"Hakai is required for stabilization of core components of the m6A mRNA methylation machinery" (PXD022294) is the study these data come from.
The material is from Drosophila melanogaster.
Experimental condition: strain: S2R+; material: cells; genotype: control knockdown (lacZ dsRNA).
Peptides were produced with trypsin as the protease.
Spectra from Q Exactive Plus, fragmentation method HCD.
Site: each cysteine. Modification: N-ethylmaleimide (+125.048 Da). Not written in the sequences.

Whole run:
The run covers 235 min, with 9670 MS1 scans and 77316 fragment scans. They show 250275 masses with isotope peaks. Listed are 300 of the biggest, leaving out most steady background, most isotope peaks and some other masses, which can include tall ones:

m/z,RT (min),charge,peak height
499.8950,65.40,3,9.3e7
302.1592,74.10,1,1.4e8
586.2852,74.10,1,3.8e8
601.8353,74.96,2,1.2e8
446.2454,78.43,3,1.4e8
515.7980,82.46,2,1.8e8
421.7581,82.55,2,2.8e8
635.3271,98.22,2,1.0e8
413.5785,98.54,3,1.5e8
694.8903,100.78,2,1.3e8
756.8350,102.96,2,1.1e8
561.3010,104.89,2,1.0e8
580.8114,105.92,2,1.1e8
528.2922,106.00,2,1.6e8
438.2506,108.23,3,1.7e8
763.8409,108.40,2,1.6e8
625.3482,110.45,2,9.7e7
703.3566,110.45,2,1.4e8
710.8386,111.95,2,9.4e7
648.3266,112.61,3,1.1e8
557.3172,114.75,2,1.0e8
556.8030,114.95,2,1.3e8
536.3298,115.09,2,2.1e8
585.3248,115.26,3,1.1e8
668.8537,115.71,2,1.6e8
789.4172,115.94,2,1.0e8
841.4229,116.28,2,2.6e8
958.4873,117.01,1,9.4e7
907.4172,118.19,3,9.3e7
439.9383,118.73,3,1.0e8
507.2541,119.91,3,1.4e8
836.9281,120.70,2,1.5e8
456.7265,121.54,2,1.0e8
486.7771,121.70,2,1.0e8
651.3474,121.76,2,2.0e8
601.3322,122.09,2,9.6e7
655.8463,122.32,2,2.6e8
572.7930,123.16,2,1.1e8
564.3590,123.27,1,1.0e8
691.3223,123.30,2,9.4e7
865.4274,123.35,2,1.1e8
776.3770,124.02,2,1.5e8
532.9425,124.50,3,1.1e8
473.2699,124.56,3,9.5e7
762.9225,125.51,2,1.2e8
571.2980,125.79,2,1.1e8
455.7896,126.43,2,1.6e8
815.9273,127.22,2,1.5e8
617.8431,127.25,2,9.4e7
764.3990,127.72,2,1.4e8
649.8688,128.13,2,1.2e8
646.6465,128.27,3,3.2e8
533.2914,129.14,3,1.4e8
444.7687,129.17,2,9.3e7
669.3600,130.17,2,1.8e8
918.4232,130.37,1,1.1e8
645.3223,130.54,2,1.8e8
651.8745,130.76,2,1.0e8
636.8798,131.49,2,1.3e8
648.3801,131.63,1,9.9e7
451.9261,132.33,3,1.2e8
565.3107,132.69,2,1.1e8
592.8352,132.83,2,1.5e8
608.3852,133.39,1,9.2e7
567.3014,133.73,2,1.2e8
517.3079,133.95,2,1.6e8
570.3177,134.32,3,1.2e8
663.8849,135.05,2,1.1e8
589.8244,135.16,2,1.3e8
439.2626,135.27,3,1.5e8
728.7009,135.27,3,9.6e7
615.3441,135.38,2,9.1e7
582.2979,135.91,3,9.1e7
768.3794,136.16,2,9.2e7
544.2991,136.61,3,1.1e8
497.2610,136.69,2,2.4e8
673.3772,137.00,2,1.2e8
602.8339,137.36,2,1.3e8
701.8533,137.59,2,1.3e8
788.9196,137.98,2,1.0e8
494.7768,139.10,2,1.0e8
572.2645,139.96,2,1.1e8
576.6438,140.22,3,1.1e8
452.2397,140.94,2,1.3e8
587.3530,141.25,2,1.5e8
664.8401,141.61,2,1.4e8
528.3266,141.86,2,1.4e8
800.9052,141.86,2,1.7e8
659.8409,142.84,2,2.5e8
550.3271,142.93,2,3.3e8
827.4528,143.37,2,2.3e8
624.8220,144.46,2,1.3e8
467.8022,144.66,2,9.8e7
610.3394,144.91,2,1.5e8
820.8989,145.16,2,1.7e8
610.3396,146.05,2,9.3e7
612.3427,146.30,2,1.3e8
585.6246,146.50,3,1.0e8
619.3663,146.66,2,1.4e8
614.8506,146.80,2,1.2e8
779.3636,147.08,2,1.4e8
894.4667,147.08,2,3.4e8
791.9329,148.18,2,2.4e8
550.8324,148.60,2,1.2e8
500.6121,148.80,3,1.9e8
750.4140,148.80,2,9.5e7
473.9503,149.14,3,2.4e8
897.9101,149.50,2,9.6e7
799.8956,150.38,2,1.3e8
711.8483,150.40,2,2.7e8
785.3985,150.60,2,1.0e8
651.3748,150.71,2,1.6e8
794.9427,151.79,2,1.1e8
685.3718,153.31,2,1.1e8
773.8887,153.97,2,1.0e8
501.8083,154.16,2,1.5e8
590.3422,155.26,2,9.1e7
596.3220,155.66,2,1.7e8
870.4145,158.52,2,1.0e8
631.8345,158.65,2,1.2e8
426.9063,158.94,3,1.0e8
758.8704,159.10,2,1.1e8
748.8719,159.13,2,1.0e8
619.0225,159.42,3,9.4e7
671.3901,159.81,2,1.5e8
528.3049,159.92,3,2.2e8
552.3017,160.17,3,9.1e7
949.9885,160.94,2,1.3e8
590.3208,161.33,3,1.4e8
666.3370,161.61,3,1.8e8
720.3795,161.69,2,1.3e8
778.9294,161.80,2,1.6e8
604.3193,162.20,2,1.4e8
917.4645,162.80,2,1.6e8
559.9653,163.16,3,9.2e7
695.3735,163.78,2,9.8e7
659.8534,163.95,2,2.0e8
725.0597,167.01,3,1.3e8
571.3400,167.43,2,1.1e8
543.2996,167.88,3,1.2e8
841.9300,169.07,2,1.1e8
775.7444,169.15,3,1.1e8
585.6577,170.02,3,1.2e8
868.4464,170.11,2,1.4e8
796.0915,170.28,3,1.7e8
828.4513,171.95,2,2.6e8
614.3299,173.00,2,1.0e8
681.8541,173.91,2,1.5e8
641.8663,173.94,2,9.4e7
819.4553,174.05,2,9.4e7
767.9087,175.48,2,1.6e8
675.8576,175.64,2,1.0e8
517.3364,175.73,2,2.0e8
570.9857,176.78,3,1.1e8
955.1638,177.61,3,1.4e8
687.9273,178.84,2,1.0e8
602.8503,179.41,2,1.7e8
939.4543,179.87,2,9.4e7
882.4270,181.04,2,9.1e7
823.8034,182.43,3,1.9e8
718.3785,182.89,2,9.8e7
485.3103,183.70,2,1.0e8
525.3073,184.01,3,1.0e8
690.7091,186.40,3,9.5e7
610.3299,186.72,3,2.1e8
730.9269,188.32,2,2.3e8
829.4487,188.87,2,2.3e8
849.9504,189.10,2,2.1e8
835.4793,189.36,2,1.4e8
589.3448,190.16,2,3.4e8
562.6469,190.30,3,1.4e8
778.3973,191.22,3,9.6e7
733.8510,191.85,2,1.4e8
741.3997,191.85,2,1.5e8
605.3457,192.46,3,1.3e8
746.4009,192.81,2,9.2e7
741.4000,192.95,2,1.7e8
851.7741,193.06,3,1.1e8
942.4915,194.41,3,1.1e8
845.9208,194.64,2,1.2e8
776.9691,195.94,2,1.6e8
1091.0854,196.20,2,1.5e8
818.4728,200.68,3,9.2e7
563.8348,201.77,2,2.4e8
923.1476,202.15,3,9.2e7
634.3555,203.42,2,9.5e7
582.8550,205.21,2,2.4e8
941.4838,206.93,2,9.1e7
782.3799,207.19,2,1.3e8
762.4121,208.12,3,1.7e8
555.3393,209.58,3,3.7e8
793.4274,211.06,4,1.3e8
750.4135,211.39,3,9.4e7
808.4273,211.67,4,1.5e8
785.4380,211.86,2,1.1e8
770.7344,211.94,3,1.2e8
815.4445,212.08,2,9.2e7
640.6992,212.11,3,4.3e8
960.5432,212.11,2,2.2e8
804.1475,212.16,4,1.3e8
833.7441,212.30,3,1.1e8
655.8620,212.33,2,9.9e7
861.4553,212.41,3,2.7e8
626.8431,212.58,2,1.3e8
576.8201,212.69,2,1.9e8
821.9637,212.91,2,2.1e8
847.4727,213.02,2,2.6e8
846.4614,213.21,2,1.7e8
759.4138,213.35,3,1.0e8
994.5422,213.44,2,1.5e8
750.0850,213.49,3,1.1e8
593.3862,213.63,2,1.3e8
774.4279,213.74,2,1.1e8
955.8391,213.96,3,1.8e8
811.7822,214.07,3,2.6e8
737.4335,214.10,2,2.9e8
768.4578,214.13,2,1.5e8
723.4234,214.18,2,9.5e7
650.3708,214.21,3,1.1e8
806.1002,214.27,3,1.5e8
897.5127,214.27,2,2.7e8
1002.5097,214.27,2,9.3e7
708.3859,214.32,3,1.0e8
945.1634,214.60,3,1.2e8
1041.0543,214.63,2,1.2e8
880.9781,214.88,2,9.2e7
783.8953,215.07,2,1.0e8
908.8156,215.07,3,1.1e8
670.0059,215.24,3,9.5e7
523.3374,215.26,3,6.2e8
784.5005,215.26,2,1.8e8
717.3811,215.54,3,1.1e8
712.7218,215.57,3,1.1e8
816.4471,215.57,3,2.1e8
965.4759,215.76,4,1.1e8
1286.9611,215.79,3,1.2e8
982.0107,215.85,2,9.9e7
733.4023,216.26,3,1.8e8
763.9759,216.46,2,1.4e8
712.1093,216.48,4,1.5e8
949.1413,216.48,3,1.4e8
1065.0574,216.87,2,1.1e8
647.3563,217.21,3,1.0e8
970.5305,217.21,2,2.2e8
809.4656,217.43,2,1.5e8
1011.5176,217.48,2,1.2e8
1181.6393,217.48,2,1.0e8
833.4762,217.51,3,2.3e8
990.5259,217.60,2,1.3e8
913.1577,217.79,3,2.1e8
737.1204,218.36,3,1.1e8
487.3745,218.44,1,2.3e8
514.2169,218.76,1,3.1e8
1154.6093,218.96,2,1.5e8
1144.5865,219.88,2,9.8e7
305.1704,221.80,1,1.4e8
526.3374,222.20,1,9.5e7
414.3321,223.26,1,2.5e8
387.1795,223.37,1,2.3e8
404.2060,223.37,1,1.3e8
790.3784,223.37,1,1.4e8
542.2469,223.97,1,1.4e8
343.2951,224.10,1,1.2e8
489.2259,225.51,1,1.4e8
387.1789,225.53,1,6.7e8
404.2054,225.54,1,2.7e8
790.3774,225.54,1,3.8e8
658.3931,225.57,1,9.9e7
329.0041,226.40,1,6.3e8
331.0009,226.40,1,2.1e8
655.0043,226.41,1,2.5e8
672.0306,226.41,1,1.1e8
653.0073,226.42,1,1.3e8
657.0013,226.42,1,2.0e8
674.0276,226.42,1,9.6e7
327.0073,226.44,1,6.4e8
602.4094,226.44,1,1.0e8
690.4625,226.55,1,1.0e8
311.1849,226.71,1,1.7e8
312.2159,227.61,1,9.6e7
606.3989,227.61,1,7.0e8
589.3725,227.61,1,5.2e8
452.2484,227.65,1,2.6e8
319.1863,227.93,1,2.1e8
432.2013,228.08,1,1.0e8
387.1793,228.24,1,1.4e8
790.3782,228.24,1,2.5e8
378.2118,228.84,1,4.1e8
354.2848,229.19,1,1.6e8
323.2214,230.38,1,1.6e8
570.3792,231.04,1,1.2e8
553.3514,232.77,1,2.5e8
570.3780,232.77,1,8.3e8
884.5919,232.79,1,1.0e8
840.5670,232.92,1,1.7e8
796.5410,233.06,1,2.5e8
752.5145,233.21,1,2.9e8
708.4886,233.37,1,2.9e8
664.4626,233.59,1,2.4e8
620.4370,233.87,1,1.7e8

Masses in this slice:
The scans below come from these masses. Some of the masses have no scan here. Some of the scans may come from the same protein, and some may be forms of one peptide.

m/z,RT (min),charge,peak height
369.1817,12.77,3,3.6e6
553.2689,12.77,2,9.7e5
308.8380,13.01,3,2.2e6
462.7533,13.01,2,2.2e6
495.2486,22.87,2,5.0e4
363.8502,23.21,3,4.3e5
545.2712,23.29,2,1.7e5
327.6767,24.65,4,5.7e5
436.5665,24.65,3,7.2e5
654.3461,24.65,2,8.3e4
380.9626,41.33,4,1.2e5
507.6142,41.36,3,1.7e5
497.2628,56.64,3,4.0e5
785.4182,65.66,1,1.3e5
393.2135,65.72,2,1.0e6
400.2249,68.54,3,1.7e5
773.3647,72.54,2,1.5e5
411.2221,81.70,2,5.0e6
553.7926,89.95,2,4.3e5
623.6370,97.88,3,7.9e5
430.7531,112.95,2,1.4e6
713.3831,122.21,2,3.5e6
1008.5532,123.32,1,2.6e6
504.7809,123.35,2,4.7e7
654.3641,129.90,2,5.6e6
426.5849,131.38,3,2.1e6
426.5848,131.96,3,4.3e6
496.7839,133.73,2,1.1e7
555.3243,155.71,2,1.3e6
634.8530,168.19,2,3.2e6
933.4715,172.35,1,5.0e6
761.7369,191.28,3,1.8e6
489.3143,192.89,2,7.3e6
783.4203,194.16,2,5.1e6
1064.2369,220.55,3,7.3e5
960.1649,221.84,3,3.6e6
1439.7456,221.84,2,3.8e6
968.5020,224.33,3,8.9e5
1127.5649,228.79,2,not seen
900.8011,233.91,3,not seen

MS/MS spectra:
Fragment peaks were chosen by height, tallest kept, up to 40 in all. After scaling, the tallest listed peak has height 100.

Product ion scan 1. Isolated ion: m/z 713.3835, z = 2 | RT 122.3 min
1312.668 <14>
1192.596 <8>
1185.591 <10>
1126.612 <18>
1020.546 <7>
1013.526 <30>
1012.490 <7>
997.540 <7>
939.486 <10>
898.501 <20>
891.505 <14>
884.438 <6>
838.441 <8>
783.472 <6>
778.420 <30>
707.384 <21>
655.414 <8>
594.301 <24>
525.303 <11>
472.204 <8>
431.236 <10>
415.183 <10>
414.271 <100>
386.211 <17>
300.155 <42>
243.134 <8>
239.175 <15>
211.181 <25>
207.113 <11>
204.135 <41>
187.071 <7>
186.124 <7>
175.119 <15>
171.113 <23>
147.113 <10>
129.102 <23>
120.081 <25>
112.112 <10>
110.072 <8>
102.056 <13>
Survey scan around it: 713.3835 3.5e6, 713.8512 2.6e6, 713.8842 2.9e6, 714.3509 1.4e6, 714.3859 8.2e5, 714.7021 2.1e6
Marked peaks: [(147.113, "y1"), (204.135, "y2"), (414.271, "y4"), (655.414, "y6"), (783.472, "y7"), (898.501, "y8"), (1013.526, "y9"), (1126.612, "y10"), (1312.668, "y12"), (171.113, "b2"), (300.155, "b3"), (884.438, "b8"), (1012.490, "b9"), (129.102, "y1-H2O"), (186.124, "y2-H2O"), (525.303, "y5-NH3"), (187.071, "int(GE)"), (243.134, "int(EL)"), (415.183, "int(GELD)"), (472.204, "int(LDDQ)"), (102.056, "immonium E")]
Peptide candidates:
* IGELDDQLQPIGK, 0.99
Probable second peptide in the scan: FSGDELALYQQR (2+, m/z 713.85): y1 175.119, y3 431.236, y4 594.301, y5 707.384, y6 778.420, y7 891.505, y8 1020.546, y10 1192.596

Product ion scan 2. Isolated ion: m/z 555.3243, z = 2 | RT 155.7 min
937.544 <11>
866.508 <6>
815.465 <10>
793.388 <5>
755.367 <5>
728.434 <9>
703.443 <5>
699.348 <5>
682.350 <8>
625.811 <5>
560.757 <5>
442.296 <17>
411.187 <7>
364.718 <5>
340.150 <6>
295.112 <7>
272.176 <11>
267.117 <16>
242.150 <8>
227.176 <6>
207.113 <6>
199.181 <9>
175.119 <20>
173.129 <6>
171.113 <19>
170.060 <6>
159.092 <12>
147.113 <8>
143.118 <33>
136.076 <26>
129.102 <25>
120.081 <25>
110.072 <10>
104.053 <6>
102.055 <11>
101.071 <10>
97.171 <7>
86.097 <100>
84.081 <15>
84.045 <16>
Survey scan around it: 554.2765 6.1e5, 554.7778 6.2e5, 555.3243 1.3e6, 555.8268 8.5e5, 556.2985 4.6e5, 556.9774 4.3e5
Marked peaks: [(175.119, "y1"), (442.296, "y8++"), (340.150, "b3"), (411.187, "b4"), (84.045, "a1"), (86.097, "immonium L/I"), (101.071, "immonium Q")]
Peptide candidates:
* [Gln->pyro-Glu]-QDLAAAILRR, 0.45
* something else, 0.55

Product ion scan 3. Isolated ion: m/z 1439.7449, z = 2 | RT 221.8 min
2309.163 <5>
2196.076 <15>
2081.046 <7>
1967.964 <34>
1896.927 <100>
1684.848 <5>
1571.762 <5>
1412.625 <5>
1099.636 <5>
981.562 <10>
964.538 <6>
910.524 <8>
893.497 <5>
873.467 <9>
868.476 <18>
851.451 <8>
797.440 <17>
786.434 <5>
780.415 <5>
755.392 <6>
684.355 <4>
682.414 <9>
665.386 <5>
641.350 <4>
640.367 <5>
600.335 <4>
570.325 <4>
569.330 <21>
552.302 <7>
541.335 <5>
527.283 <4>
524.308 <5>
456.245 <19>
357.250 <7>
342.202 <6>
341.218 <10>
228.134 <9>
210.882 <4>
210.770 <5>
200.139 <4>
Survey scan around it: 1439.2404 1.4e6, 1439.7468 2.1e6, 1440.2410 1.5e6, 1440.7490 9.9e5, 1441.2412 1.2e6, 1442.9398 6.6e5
Marked peaks: [(357.250, "y3"), (600.335, "y5"), (786.434, "y7"), (873.467, "y8"), (1099.636, "y10"), (1571.762, "y13"), (1684.848, "y14"), (1896.927, "y16"), (1967.964, "y17"), (2081.046, "y18"), (2196.076, "y19"), (2309.163, "y20"), (228.134, "b2"), (341.218, "b3"), (456.245, "b4"), (569.330, "b5"), (682.414, "b6"), (797.440, "b7"), (910.524, "b8"), (981.562, "b9"), (552.302, "b5-NH3"), (665.386, "b6-NH3"), (780.415, "b7-NH3"), (893.497, "b8-NH3"), (964.538, "b9-NH3"), (200.139, "a2"), (541.335, "a5"), (342.202, "int(LID)")]
Peptide candidates:
* NLIDLIDLAPDLCEDLLSSVDQPLK isolated at M+1, 0.99

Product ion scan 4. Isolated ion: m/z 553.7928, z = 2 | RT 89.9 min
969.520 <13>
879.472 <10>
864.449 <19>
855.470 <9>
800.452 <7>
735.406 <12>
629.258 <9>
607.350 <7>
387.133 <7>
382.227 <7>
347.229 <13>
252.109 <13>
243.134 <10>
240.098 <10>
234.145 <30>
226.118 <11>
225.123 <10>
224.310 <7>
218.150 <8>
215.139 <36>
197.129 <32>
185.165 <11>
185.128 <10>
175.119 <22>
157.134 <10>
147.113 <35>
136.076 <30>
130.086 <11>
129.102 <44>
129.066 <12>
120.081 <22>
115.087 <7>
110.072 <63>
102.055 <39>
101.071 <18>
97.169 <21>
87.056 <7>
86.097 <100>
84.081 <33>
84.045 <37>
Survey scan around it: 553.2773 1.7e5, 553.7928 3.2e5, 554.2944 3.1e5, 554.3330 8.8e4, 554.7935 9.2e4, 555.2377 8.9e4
Marked peaks: [(147.113, "y1"), (234.145, "y2"), (347.229, "y3"), (607.350, "y5"), (735.406, "y6"), (864.449, "y7"), (243.134, "b2"), (129.102, "y1-H2O"), (130.086, "y1-NH3"), (800.452, "y7-CH4SO"), (225.123, "b2-H2O"), (629.258, "b5-H2O"), (102.055, "a1"), (215.139, "a2"), (84.045, "immonium E-H2O"), (84.081, "immonium K-NH3"), (86.097, "immonium L/I"), (101.071, "immonium Q")]
Peptide candidates:
* EIEQM[Oxidation]LLSK, 0.95

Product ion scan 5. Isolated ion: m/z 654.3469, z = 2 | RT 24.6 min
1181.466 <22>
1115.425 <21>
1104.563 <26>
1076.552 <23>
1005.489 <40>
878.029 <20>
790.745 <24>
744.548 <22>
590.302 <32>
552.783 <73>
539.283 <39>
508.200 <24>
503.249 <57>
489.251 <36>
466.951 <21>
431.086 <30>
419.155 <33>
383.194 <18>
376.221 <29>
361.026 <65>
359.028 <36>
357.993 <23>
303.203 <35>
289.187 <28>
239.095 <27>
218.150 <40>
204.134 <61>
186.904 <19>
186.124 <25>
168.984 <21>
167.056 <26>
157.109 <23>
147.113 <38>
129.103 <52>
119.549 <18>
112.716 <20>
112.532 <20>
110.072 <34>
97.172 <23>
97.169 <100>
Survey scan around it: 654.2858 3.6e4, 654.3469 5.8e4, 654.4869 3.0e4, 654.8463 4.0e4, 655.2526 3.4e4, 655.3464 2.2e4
Marked peaks: [(147.113, "y1"), (204.134, "y2"), (303.203, "y3"), (1005.489, "b8"), (503.249, "b8++"), (1104.563, "b9"), (552.783, "b9++"), (129.103, "y1-H2O"), (186.124, "y2-H2O"), (110.072, "immonium H")]
Peptide candidates:
* RKEHGSFYVGK, 0.90

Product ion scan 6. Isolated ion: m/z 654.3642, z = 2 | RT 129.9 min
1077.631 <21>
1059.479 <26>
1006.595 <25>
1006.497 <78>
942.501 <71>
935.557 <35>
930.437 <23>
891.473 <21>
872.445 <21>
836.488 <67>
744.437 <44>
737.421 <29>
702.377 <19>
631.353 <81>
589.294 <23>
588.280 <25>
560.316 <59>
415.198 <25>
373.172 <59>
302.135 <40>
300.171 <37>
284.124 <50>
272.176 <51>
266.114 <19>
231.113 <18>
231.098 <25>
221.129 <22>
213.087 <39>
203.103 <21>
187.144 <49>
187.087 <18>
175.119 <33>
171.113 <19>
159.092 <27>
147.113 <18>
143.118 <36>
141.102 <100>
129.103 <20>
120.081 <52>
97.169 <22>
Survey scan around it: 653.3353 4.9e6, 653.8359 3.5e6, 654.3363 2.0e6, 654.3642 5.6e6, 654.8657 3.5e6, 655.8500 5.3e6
Marked peaks: no assignments
Peptide candidates: not identified

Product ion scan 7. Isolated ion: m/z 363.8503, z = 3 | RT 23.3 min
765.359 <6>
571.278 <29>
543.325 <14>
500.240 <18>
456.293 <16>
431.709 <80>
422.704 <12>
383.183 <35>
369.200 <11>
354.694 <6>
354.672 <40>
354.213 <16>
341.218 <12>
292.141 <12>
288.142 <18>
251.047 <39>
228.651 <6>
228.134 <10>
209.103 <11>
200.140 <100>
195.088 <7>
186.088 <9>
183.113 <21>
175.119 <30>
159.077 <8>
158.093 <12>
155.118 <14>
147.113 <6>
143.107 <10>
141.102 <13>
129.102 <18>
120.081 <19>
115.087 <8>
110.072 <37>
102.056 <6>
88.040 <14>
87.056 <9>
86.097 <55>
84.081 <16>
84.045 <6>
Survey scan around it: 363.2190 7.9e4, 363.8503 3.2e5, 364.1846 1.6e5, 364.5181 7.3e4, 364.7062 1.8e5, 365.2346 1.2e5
Marked peaks: [(175.119, "y1"), (369.200, "y3"), (500.240, "y4"), (571.278, "y5"), (354.672, "y6++"), (765.359, "y7"), (383.183, "y7++"), (431.709, "y8++"), (288.142, "y8+++"), (228.134, "b2"), (158.093, "y1-NH3"), (87.056, "a1"), (200.140, "a2"), (195.088, "int(GH)"), (209.103, "int(HA)"), (292.141, "int(PGH)"), (86.097, "immonium L/I"), (110.072, "immonium H")]
Peptide candidates:
* NLPGHAMGHR, 0.99

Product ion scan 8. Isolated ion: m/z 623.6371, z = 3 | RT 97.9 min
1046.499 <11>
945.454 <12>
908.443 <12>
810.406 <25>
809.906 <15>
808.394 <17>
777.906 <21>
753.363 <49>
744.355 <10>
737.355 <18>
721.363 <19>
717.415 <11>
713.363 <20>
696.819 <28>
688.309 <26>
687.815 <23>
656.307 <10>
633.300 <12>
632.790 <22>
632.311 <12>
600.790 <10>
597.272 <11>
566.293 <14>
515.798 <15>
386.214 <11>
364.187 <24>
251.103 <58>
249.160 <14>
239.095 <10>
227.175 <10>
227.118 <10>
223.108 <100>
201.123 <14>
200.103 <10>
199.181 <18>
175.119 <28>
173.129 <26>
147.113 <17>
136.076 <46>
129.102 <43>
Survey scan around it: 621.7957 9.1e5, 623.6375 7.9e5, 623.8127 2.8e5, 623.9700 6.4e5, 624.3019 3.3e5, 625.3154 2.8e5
Marked peaks: [(175.119, "y1"), (386.214, "y3"), (737.355, "y6"), (808.394, "y7"), (945.454, "y8"), (1046.499, "y9"), (597.272, "y10++"), (632.790, "y11++"), (696.819, "y12++"), (753.363, "y13++"), (809.906, "y14++"), (251.103, "b2"), (364.187, "b3"), (632.311, "y5-H2O"), (633.300, "y5-NH3"), (600.790, "y11-CH4SO++"), (687.815, "y12-H2O++"), (688.309, "y12-NH3++"), (721.363, "y13-CH4SO++"), (744.355, "y13-H2O++"), (777.906, "y14-CH4SO++"), (223.108, "a2"), (199.181, "int(LL-CO)"), (200.103, "int(QA)"), (227.175, "int(LL)"), (136.076, "immonium Y"), (810.406, "y14++ 13C")]
Peptide candidates:
* SYLLQAM[Oxidation]THASYTPNR, 0.99

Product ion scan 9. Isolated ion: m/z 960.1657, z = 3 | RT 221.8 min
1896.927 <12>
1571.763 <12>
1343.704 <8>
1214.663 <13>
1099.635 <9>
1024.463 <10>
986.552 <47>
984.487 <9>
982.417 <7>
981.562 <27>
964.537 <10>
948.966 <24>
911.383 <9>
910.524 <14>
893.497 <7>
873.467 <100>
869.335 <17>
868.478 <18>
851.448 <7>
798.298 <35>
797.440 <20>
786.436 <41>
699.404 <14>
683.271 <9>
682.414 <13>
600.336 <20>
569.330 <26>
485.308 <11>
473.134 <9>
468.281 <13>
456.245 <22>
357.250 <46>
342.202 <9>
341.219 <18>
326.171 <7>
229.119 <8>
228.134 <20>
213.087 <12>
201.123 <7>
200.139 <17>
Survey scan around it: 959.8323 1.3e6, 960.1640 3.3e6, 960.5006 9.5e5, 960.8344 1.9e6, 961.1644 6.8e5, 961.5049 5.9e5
Marked peaks: [(357.250, "y3"), (485.308, "y4"), (600.336, "y5"), (699.404, "y6"), (786.436, "y7"), (873.467, "y8"), (986.552, "y9"), (1099.635, "y10"), (1214.663, "y11"), (1343.704, "y12"), (1571.763, "y13"), (1896.927, "y16"), (948.966, "y16++"), (984.487, "y17++"), (228.134, "b2"), (341.219, "b3"), (456.245, "b4"), (569.330, "b5"), (682.414, "b6"), (797.440, "b7"), (910.524, "b8"), (981.562, "b9"), (468.281, "y4-NH3"), (893.497, "b8-NH3"), (964.537, "b9-NH3"), (200.139, "a2"), (201.123, "int(LS)"), (213.087, "int(PD)"), (229.119, "int(ID)"), (326.171, "int(PDL)"), (342.202, "int(LID)"), (473.134, "int(CED)"), (683.271, "int(PDLCE)"), (798.298, "int(PDLCED)")]
Peptide candidates:
* NLIDLIDLAPDLCEDLLSSVDQPLK isolated at M+1, 0.99

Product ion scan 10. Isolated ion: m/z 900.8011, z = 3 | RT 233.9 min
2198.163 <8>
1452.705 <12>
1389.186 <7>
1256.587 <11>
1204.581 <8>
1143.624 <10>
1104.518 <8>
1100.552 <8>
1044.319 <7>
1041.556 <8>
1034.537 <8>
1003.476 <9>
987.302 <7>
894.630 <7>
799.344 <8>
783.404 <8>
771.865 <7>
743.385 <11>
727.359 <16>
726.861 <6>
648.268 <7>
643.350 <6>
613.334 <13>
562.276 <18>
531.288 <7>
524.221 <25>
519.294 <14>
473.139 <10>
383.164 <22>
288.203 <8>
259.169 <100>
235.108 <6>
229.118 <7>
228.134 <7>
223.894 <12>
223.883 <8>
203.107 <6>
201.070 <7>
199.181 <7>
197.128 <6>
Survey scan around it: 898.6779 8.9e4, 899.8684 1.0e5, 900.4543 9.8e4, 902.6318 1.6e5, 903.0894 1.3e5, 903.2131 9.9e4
Marked peaks: no assignments
Peptide candidates: no peptide assigned

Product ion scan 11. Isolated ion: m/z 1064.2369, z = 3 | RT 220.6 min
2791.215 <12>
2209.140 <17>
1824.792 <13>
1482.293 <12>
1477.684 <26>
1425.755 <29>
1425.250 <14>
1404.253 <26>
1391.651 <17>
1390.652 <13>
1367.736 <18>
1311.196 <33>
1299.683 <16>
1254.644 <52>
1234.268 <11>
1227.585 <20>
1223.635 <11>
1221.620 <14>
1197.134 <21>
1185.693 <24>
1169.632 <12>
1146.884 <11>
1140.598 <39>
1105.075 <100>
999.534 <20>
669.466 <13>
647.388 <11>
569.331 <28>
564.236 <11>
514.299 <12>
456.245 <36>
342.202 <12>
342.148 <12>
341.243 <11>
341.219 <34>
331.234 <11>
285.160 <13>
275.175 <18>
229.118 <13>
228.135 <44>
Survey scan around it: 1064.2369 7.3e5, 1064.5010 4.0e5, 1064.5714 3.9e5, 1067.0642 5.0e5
Marked peaks: [(331.234, "y3"), (669.466, "y6"), (1185.693, "y11"), (2209.140, "y19"), (1105.075, "y19++"), (1140.598, "y20++"), (1197.134, "y21++"), (1254.644, "y22++"), (1311.196, "y23++"), (1367.736, "y24++"), (1425.250, "y25++"), (228.135, "b2"), (341.219, "b3"), (456.245, "b4"), (569.331, "b5"), (229.118, "int(ID)"), (342.148, "int(LC)"), (342.202, "int(LID)"), (1425.755, "y25++ 13C")]
Peptide candidates:
* NLIDLIDLAPDLCEDLLSSVDQPLKIAK isolated at M+1, 0.90

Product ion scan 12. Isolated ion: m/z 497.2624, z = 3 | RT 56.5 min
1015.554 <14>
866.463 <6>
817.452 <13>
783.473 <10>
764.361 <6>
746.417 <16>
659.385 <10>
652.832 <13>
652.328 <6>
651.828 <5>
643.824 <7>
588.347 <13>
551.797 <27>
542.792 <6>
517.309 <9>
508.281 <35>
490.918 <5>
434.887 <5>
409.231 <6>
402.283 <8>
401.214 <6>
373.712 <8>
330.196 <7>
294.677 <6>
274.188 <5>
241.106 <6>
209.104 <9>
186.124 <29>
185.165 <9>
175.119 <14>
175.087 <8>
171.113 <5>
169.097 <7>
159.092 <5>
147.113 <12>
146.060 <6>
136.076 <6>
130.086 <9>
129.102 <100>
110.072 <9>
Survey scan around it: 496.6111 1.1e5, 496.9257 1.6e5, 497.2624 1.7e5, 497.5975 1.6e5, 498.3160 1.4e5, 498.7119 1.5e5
Marked peaks: no assignments
Peptide candidates: unassigned

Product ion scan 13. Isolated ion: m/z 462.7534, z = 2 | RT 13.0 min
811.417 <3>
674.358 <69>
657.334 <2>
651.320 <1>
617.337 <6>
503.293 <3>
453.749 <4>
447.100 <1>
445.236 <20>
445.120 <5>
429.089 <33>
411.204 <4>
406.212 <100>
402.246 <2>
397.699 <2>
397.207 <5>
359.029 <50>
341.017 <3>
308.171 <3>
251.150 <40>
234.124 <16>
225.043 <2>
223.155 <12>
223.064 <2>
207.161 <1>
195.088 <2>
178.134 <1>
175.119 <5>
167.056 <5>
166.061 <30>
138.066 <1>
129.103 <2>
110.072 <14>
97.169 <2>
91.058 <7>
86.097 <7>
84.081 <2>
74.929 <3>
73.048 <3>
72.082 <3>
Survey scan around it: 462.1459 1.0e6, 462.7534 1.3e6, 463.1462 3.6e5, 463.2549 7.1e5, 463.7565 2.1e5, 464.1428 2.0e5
Marked peaks: [(175.119, "y1"), (402.246, "y4"), (503.293, "y5"), (617.337, "y6"), (674.358, "y7"), (811.417, "y8"), (406.212, "y8++"), (251.150, "b2"), (308.171, "b3"), (651.320, "b7"), (657.334, "y7-NH3"), (397.207, "y8-H2O++"), (397.699, "y8-NH3++"), (223.155, "a2"), (453.749, "parent-H2O++"), (195.088, "int(HG)"), (72.082, "immonium V"), (86.097, "immonium L/I"), (110.072, "immonium H")]
Peptide candidates:
* IHGNTGAVR, 0.99

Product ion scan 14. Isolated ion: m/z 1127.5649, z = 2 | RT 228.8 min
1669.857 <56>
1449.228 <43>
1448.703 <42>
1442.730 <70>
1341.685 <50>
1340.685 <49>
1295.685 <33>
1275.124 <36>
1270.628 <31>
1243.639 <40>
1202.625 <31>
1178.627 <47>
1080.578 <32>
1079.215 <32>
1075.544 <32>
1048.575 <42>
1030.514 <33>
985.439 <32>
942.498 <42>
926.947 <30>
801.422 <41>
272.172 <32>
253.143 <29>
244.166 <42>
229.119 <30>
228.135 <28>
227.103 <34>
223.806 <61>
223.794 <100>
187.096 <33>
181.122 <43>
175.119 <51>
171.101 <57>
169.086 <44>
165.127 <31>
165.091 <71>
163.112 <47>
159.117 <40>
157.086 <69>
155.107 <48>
Marked peaks: no assignments
Peptide candidates: unassigned

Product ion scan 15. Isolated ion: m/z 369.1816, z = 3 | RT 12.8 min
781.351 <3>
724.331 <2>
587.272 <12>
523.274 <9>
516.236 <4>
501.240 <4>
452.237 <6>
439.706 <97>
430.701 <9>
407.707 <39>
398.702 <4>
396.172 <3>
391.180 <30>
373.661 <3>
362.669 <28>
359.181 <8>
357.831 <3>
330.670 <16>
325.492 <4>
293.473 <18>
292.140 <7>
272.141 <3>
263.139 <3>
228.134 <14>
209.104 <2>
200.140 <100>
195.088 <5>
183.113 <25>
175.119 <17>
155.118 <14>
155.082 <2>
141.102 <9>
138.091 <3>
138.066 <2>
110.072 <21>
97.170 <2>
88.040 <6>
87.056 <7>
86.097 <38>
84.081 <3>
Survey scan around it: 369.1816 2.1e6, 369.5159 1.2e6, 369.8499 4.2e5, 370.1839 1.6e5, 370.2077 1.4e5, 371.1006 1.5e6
Compared with scan 7, this peptide measures about 15.99 Da heavier. The peaks in common include that scan's b2 and y1. Moved by the same mass, divided by the ion's charge: that scan's y4 to 516.236, y5 to 587.272, y6++ to 362.669, y7 to 781.351, y7++ to 391.180.
Marked peaks: [(175.119, "y1"), (516.236, "y4"), (587.272, "y5"), (724.331, "y6"), (362.669, "y6++"), (781.351, "y7"), (391.180, "y7++"), (439.706, "y8++"), (293.473, "y8+++"), (228.134, "b2"), (452.237, "y4-CH4SO"), (523.274, "y5-CH4SO"), (330.670, "y6-CH4SO++"), (359.181, "y7-CH4SO++"), (407.707, "y8-CH4SO++"), (87.056, "a1"), (200.140, "a2"), (155.082, "int(PG)"), (195.088, "int(GH)"), (209.104, "int(HA)"), (292.140, "int(PGH)"), (86.097, "immonium L/I"), (110.072, "immonium H")]
Peptide candidates:
* NLPGHAM[Oxidation]GHR, 0.99

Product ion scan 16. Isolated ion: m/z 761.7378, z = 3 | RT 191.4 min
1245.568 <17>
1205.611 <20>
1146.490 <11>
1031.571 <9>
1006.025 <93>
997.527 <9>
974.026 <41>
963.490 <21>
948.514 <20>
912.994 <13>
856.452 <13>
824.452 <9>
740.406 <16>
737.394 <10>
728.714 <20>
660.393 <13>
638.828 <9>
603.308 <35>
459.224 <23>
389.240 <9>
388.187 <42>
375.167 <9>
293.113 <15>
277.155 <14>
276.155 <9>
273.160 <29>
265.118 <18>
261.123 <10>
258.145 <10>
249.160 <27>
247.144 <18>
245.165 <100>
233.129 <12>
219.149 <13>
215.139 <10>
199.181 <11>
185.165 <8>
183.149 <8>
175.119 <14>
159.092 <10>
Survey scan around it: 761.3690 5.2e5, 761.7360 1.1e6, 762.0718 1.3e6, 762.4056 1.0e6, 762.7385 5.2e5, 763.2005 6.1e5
Marked peaks: no assignments
Peptide candidates: none found

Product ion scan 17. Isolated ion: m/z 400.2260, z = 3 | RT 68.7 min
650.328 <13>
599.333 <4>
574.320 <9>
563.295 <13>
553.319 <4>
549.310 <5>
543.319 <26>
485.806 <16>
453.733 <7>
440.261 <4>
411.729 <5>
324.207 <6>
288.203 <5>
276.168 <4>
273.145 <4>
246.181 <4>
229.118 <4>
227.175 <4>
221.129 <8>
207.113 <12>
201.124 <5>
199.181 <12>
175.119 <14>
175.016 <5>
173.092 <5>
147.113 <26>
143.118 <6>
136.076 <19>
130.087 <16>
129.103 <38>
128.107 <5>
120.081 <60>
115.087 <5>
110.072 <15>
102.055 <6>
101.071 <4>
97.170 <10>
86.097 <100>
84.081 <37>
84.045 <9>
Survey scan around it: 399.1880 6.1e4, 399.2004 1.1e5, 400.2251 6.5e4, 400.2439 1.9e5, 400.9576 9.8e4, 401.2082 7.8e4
Marked peaks: [(147.113, "y1"), (246.181, "y2"), (411.729, "y6++"), (549.310, "y8++"), (129.103, "y1-H2O"), (130.087, "y1-NH3"), (221.129, "a2"), (84.081, "immonium K-NH3"), (86.097, "immonium L/I"), (110.072, "immonium H"), (120.081, "immonium F"), (136.076, "immonium Y")]
Peptide candidates:
* TFKHYYLVK, 0.99

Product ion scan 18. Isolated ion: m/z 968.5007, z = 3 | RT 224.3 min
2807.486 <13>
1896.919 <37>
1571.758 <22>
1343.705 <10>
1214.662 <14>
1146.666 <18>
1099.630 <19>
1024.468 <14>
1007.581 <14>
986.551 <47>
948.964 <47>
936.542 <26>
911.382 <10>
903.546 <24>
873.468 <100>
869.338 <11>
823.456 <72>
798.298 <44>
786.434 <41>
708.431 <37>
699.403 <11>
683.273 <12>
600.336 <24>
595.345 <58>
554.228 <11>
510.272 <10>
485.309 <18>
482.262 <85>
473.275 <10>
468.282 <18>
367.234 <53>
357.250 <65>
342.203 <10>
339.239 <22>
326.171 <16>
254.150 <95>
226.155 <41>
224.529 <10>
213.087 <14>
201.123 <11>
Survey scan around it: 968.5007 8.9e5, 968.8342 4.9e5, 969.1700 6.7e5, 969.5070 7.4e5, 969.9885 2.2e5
Marked peaks: [(357.250, "y3"), (485.309, "y4"), (600.336, "y5"), (699.403, "y6"), (786.434, "y7"), (873.468, "y8"), (986.551, "y9"), (1099.630, "y10"), (1214.662, "y11"), (1343.705, "y12"), (1571.758, "y13"), (1896.919, "y16"), (948.964, "y16++"), (254.150, "b2"), (367.234, "b3"), (482.262, "b4"), (595.345, "b5"), (708.431, "b6"), (823.456, "b7"), (936.542, "b8"), (1007.581, "b9"), (468.282, "y4-NH3"), (226.155, "a2"), (339.239, "a3"), (201.123, "int(LS)"), (213.087, "int(PD)"), (326.171, "int(PDL)"), (342.203, "int(LID)"), (554.228, "int(PDLC)"), (683.273, "int(PDLCE)"), (798.298, "int(PDLCED)")]
Peptide candidates:
* [Delta:H(2)C(2)]-NLIDLIDLAPDLCEDLLSSVDQPLK, 0.90

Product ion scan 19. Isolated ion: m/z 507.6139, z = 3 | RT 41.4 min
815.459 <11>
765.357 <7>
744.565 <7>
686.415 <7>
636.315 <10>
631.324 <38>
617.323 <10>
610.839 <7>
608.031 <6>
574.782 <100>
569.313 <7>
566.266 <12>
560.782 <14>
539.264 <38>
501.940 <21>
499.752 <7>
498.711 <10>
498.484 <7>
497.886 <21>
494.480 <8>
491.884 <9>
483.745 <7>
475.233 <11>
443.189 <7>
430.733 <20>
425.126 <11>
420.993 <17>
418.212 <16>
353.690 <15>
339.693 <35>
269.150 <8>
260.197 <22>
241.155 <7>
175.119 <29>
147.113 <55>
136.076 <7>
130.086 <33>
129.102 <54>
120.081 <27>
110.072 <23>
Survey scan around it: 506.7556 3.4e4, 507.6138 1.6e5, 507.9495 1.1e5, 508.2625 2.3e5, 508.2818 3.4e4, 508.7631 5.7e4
Marked peaks: [(147.113, "y1"), (260.197, "y2"), (686.415, "y6"), (815.459, "y7"), (569.313, "b5"), (353.690, "b6++"), (418.212, "b7++"), (475.233, "b8++"), (539.264, "b9++"), (574.782, "b10++"), (631.324, "b11++"), (129.102, "y1-H2O"), (130.086, "y1-NH3"), (566.266, "b10-NH3++"), (501.940, "parent-NH3+++"), (443.189, "int(ENQA)"), (110.072, "immonium H")]
Peptide candidates:
* GLRNQHENQAILK, 0.99

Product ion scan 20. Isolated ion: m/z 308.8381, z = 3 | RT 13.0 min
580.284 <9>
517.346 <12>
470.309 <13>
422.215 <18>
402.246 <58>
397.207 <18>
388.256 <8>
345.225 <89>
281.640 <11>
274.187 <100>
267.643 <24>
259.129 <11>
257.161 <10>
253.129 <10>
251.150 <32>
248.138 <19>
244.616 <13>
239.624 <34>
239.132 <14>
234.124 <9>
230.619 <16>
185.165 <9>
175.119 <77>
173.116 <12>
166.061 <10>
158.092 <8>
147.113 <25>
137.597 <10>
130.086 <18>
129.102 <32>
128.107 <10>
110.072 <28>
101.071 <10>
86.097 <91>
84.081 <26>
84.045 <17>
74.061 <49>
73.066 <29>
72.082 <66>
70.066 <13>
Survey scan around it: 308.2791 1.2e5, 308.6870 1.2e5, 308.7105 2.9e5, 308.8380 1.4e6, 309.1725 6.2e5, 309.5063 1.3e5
The same neutral mass as scan 13, at another charge and at about the same time. The peaks in common include that scan's b2, y1 and y4.
Marked peaks: [(175.119, "y1"), (274.187, "y2"), (137.597, "y2++"), (345.225, "y3"), (173.116, "y3++"), (402.246, "y4"), (251.150, "b2"), (422.215, "b4"), (580.284, "b6"), (158.092, "y1-NH3"), (257.161, "y2-NH3"), (397.207, "y8-H2O++"), (253.129, "b5-H2O++"), (281.640, "b6-H2O++"), (72.082, "immonium V"), (74.061, "immonium T"), (86.097, "immonium L/I"), (110.072, "immonium H")]
Peptide candidates:
* IHGNTGAVR, 0.99

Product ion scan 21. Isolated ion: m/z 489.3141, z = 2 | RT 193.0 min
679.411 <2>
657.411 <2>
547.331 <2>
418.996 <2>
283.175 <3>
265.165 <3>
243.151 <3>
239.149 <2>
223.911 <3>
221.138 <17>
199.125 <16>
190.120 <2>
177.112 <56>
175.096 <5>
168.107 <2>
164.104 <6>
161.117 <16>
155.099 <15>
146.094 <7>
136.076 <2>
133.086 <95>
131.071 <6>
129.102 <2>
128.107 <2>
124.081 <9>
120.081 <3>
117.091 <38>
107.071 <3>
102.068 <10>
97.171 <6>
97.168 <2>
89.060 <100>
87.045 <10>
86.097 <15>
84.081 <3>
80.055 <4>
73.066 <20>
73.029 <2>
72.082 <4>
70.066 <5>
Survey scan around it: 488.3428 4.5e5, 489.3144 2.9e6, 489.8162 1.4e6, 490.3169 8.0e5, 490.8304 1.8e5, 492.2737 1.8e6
Marked peaks: no assignments
Peptide candidates: unidentified

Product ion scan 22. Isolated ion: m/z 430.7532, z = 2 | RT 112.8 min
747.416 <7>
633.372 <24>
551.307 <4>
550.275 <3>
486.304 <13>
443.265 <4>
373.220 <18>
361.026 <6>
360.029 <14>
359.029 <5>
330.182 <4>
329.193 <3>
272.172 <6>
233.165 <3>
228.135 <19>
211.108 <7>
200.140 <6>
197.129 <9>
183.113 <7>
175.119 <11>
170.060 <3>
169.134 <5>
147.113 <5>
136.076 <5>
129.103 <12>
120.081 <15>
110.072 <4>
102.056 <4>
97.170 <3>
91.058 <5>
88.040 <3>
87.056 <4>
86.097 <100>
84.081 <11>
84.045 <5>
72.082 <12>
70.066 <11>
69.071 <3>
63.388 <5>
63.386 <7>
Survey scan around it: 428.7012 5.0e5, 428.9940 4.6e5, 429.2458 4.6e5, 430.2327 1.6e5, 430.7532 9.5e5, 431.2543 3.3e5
Marked peaks: [(175.119, "y1"), (272.172, "y2"), (373.220, "y3"), (486.304, "y4"), (633.372, "y5"), (747.416, "y6"), (228.135, "b2"), (211.108, "b2-NH3"), (200.140, "a2"), (70.066, "immonium P"), (86.097, "immonium L/I"), (87.056, "immonium N"), (120.081, "immonium F")]
Peptide candidates:
* LNFLTPR, 0.99

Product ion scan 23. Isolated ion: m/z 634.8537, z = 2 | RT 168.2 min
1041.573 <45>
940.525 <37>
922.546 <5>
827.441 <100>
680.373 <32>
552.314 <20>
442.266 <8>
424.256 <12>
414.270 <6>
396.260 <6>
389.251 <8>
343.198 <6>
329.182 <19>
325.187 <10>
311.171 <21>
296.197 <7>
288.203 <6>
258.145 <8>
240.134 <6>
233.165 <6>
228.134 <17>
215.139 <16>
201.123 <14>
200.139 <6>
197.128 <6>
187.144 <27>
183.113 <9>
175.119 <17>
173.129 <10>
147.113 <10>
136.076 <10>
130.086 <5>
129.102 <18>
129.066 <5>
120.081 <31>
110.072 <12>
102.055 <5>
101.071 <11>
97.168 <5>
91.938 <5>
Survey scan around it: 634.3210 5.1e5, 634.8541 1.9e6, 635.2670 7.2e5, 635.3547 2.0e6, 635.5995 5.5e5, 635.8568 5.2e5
Marked peaks: [(175.119, "y1"), (288.203, "y2"), (389.251, "y3"), (552.314, "y4"), (680.373, "y5"), (827.441, "y6"), (940.525, "y7"), (1041.573, "y8"), (129.066, "b2"), (228.134, "b3"), (329.182, "b4"), (442.266, "b5"), (311.171, "b4-H2O"), (424.256, "b5-H2O"), (101.071, "a2"), (200.139, "a3"), (414.270, "a5"), (173.129, "int(VT-CO)"), (183.113, "int(VT-H2O)"), (187.144, "int(TL-CO)"), (197.128, "int(TL-H2O)"), (201.123, "int(VT)"), (215.139, "int(TL)"), (240.134, "int(GVT-H2O)"), (258.145, "int(GVT)"), (120.081, "immonium F"), (136.076, "immonium Y")]
Peptide candidates:
* AGVTLFQYTLR, 0.99

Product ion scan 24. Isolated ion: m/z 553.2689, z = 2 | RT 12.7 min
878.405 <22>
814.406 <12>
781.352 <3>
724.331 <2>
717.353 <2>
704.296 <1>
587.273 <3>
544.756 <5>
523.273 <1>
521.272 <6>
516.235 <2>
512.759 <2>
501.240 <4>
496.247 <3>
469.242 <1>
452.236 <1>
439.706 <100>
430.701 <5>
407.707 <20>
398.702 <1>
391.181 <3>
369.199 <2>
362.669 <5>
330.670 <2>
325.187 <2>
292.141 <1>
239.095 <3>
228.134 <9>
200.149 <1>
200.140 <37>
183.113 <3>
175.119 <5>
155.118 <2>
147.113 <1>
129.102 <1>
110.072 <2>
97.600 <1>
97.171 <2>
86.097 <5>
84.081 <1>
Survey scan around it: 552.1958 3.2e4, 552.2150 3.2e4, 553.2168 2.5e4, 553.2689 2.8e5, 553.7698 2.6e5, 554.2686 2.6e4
Same neutral mass as scan 15, at another charge and at about the same time. Shared peaks include that scan's y1, y4, y5, y6, y6++, y7, y7++ and y8++.
Marked peaks: [(175.119, "y1"), (369.199, "y3"), (516.235, "y4"), (587.273, "y5"), (724.331, "y6"), (362.669, "y6++"), (781.352, "y7"), (391.181, "y7++"), (878.405, "y8"), (439.706, "y8++"), (496.247, "y9++"), (228.134, "b2"), (325.187, "b3"), (452.236, "y4-CH4SO"), (523.273, "y5-CH4SO"), (330.670, "y6-CH4SO++"), (717.353, "y7-CH4SO"), (814.406, "y8-CH4SO"), (407.707, "y8-CH4SO++"), (200.140, "a2"), (521.272, "parent-CH4SO++"), (544.756, "parent-NH3++"), (292.141, "int(PGH)"), (86.097, "immonium L/I"), (110.072, "immonium H")]
Peptide candidates:
* NLPGHAM[Oxidation]GHR, 0.99

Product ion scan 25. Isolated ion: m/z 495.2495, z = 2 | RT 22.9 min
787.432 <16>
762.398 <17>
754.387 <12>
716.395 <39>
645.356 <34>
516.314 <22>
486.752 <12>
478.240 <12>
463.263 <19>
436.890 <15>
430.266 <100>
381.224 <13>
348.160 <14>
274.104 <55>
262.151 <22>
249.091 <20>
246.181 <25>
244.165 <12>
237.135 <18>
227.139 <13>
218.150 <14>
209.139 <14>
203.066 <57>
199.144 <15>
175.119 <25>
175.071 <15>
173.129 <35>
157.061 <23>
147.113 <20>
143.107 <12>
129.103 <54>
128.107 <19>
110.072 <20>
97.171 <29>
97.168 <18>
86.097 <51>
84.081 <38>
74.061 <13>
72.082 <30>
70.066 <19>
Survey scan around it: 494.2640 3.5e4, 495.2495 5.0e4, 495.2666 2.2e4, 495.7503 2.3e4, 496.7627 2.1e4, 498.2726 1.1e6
Marked peaks: [(147.113, "y1"), (218.150, "y2"), (516.314, "y5"), (645.356, "y6"), (716.395, "y7"), (787.432, "y8"), (203.066, "b2"), (274.104, "b3"), (129.103, "y1-H2O"), (175.071, "a2"), (72.082, "immonium V"), (84.081, "immonium K-NH3")]
Peptide candidates:
* SDAAEAQVAK, 0.99

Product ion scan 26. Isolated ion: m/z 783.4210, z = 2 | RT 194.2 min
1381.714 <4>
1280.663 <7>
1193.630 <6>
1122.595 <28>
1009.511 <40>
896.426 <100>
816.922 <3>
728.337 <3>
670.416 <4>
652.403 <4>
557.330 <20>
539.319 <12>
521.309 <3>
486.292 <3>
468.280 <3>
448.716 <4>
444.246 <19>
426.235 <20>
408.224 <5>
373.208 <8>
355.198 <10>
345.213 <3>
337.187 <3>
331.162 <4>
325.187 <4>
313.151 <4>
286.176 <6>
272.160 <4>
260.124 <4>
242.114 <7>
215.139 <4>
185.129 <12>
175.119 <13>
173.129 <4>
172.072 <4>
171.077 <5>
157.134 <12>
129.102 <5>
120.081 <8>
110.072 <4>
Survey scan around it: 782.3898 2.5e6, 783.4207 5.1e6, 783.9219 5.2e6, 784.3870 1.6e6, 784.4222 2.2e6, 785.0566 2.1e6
Marked peaks: [(175.119, "y1"), (728.337, "y6"), (896.426, "y8"), (448.716, "y8++"), (1009.511, "y9"), (1122.595, "y10"), (1193.630, "y11"), (1280.663, "y12"), (1381.714, "y13"), (185.129, "b2"), (286.176, "b3"), (373.208, "b4"), (444.246, "b5"), (557.330, "b6"), (670.416, "b7"), (355.198, "b4-H2O"), (426.235, "b5-H2O"), (539.319, "b6-H2O"), (652.403, "b7-H2O"), (157.134, "a2"), (345.213, "a4"), (215.139, "int(IT)"), (242.114, "int(TSA-H2O)"), (260.124, "int(TSA)"), (272.160, "int(SAI)"), (120.081, "immonium F")]
Peptide candidates:
* AITSAILPAGFSFDR, 0.50
* AITSALLPAGFSFDR, 0.50

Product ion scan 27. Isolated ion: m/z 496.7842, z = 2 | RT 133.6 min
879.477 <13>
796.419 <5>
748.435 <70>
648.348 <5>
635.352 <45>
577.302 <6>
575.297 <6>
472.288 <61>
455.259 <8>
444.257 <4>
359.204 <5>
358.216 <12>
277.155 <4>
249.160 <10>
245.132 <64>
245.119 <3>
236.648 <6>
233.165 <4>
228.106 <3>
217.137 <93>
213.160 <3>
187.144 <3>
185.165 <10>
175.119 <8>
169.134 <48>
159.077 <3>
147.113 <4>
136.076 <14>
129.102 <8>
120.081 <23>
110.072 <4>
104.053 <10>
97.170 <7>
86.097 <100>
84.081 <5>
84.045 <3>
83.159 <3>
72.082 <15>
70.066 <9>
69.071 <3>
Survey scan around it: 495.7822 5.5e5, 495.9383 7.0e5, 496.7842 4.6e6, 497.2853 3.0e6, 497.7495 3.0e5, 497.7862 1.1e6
Marked peaks: [(472.288, "y4"), (236.648, "y4++"), (635.352, "y5"), (748.435, "y6"), (879.477, "y7"), (245.132, "b2"), (358.216, "b3"), (455.259, "y4-NH3"), (217.137, "a2"), (249.160, "int(LY-CO)"), (277.155, "int(LY)"), (70.066, "immonium P"), (86.097, "immonium L/I"), (104.053, "immonium M"), (136.076, "immonium Y")]
Peptide candidates:
* IMLYPSRI, 0.95

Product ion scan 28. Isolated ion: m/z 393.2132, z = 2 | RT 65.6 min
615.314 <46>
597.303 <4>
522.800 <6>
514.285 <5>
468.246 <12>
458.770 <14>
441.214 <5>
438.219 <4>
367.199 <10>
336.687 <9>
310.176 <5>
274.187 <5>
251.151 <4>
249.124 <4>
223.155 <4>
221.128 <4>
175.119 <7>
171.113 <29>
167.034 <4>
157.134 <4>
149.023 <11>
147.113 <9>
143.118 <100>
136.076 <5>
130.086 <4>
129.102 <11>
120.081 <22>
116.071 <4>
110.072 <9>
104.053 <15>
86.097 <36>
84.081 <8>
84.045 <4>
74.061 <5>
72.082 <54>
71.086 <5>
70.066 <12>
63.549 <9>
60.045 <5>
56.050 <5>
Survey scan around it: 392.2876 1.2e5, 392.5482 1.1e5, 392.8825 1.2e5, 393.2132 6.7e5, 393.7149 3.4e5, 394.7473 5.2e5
Marked peaks: [(147.113, "y1"), (310.176, "y2"), (367.199, "y3"), (468.246, "y4"), (615.314, "y5"), (171.113, "b2"), (129.102, "y1-H2O"), (130.086, "y1-NH3"), (597.303, "y5-H2O"), (143.118, "a2"), (221.128, "int(FT-CO)"), (249.124, "int(FT)"), (72.082, "immonium V"), (74.061, "immonium T"), (84.081, "immonium K-NH3"), (120.081, "immonium F"), (136.076, "immonium Y")]
Peptide candidates:
* AVFTGYK, 0.99

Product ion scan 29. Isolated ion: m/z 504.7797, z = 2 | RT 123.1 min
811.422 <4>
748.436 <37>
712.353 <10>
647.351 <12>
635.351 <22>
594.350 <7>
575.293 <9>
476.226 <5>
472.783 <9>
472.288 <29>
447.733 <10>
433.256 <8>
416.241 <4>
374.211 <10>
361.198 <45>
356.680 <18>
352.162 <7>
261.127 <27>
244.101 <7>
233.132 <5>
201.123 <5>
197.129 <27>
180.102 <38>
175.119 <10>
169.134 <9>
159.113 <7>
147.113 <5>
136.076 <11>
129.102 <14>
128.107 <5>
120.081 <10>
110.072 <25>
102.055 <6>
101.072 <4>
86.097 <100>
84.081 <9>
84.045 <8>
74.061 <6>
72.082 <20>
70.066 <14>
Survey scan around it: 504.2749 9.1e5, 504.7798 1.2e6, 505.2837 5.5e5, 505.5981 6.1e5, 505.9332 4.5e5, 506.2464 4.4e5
Relative to scan 27, the neutral mass is about 15.99 Da heavier. Recurring here: that scan's y4, y5 and y6. Shifted by that mass: that scan's b2 to 261.127, b3 to 374.211.
Marked peaks: [(472.288, "y4"), (635.351, "y5"), (748.436, "y6"), (261.127, "b2"), (374.211, "b3"), (197.129, "b2-CH4SO"), (233.132, "a2"), (472.783, "parent-CH4SO++"), (70.066, "immonium P"), (86.097, "immonium L/I"), (136.076, "immonium Y")]
Peptide candidates:
* IM[Oxidation]LYPSRI, 0.90

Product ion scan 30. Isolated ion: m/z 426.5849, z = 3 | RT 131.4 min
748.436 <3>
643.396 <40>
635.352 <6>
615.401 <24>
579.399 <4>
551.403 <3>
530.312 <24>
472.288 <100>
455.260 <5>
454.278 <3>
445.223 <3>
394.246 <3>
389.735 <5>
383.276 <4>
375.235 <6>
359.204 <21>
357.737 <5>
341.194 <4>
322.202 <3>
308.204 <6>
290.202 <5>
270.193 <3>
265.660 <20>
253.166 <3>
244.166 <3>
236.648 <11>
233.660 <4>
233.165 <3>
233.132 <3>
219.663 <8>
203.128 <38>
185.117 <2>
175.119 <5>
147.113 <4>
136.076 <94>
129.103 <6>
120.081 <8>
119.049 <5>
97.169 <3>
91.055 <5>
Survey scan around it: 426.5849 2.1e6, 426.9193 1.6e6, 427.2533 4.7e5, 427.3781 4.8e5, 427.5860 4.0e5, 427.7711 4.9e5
Against scan 29, this peptide measures about 269.19 Da heavier. Shared peaks include scan 29's y4, y5 and y6. Moved by the same mass: that scan's b2 to 530.312 (b4 here), b3 to 643.396 (b5 here).
Marked peaks: [(375.235, "y3"), (472.288, "y4"), (236.648, "y4++"), (635.352, "y5"), (748.436, "y6"), (270.193, "b2"), (383.276, "b3"), (530.312, "b4"), (265.660, "b4++"), (643.396, "b5"), (322.202, "b5++"), (454.278, "y4-H2O"), (455.260, "y4-NH3"), (253.166, "b2-NH3"), (579.399, "b5-CH4SO"), (615.401, "a5"), (341.194, "int(PSR)"), (136.076, "immonium Y")]
Peptide candidates:
* IRIM[Oxidation]LYPSRI, 0.99

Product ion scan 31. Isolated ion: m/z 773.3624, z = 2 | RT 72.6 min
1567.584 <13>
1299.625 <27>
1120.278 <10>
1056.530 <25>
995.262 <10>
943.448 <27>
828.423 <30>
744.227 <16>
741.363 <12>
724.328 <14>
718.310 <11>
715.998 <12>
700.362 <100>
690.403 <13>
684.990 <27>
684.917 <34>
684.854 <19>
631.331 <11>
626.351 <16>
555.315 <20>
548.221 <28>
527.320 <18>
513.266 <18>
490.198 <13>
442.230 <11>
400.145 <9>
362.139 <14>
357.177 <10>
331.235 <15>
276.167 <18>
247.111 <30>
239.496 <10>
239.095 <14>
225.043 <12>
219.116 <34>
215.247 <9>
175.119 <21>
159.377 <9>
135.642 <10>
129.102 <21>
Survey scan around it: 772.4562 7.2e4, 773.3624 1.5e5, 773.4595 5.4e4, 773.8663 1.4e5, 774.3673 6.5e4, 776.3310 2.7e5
Marked peaks: [(175.119, "y1"), (276.167, "y2"), (700.362, "y6"), (828.423, "y7"), (943.448, "y8"), (1056.530, "y9"), (1299.625, "y11"), (247.111, "b2"), (362.139, "b3"), (490.198, "b4"), (718.310, "b6"), (219.116, "a2"), (741.363, "parent-CH4SO++"), (357.177, "int(DQL)")]
Peptide candidates:
* M[Oxidation]VDQLDQPPTETR, 0.99

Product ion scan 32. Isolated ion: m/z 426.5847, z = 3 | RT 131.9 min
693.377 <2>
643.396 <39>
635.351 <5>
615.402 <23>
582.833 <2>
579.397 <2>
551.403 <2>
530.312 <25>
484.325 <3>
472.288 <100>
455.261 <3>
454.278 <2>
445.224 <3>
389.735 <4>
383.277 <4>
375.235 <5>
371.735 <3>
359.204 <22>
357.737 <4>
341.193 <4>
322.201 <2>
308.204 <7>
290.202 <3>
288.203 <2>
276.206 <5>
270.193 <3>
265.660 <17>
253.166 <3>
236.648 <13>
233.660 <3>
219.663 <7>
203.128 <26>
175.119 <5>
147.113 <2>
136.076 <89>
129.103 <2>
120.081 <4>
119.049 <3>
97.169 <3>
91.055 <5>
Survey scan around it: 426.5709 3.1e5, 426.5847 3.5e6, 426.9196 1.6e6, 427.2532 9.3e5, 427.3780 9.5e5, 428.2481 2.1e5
Same precursor as scan 30. The peaks in common include that scan's b4, b4++, b5, b5++, y3, y4, y4++ and y5.
Marked peaks: [(288.203, "y2"), (375.235, "y3"), (472.288, "y4"), (236.648, "y4++"), (635.351, "y5"), (582.833, "y9++"), (270.193, "b2"), (383.277, "b3"), (530.312, "b4"), (265.660, "b4++"), (643.396, "b5"), (322.201, "b5++"), (454.278, "y4-H2O"), (455.261, "y4-NH3"), (253.166, "b2-NH3"), (579.397, "b5-CH4SO"), (615.402, "a5"), (341.193, "int(PSR)"), (136.076, "immonium Y")]
Peptide candidates:
* IRIM[Oxidation]LYPSRI, 0.99

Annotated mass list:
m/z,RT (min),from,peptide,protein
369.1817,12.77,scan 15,NLPGHAM[Oxidation]GHR,RpL35A
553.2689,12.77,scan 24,NLPGHAM[Oxidation]GHR,RpL35A
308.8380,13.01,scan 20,IHGNTGAVR,RpL35A
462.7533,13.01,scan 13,IHGNTGAVR,RpL35A
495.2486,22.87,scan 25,SDAAEAQVAK,Dcr-1
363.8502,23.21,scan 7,NLPGHAMGHR,RpL35A
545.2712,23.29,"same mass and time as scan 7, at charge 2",NLPGHAMGHR,RpL35A
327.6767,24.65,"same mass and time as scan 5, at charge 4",RKEHGSFYVGK,RpL35A
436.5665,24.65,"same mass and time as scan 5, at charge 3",RKEHGSFYVGK,RpL35A
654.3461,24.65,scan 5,RKEHGSFYVGK,RpL35A
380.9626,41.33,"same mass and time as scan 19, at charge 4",GLRNQHENQAILK,RpL35A
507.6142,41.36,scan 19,GLRNQHENQAILK,RpL35A
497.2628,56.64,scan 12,unlabelled,-
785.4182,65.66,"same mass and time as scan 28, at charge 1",AVFTGYK,RpL35A
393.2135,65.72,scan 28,AVFTGYK,RpL35A
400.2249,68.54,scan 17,TFKHYYLVK,Dcr-1
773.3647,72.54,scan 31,M[Oxidation]VDQLDQPPTETR,a variant or close relative of Dcr-1
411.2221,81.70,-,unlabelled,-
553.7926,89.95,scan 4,EIEQM[Oxidation]LLSK,Dcr-1
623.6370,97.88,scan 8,SYLLQAM[Oxidation]THASYTPNR,Dcr-1
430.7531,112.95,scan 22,LNFLTPR,Dcr-1
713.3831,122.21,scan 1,IGELDDQLQPIGK,Dcr-1
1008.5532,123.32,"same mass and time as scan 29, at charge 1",IM[Oxidation]LYPSRI,RpL35A
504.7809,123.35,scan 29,IM[Oxidation]LYPSRI,RpL35A
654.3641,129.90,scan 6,unlabelled,-
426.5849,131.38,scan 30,IRIM[Oxidation]LYPSRI,RpL35A
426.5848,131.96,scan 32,IRIM[Oxidation]LYPSRI,RpL35A
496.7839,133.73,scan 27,IMLYPSRI,RpL35A
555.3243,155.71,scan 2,[Gln->pyro-Glu]-QDLAAAILRR (only a guess),"cpb, if the peptide is right"
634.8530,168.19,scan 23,AGVTLFQYTLR,Dcr-1
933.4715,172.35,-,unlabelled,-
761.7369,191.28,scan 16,unlabelled,-
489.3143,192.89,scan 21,unlabelled,-
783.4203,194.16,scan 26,AITSAILPAGFSFDR (I or L uncertain),Dcr-1
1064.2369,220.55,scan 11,NLIDLIDLAPDLCEDLLSSVDQPLKIAK isolated at M+1,cpb
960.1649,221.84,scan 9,NLIDLIDLAPDLCEDLLSSVDQPLK isolated at M+1,cpb
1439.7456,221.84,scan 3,NLIDLIDLAPDLCEDLLSSVDQPLK isolated at M+1,cpb
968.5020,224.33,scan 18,[Delta:H(2)C(2)]-NLIDLIDLAPDLCEDLLSSVDQPLK,cpb
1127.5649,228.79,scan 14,unlabelled,-
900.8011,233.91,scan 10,unlabelled,-

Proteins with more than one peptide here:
- Scans 1, 4, 8, 17, 22, 23, 25, 26 and 31: 9 peptides of Endoribonuclease Dcr-1 (Dcr-1, Q9VCU9) or of its close relatives.
- Scans 3, 9, 11 and 18: 2 peptides of F-actin-capping protein subunit beta (cpb, P48603). These scans cover residues 24-51 of its 276 residues. Scan 2 may belong here too.
- Scans 5, 7, 13, 15, 19, 20, 24, 27, 28, 29, 30 and 32: 7 peptides of Large ribosomal subunit protein eL33 (RpL35A, Q9VNB9). These scans cover residues 54-60, 62-74, 80-90, 124-132 and 138-157 of its 157 residues.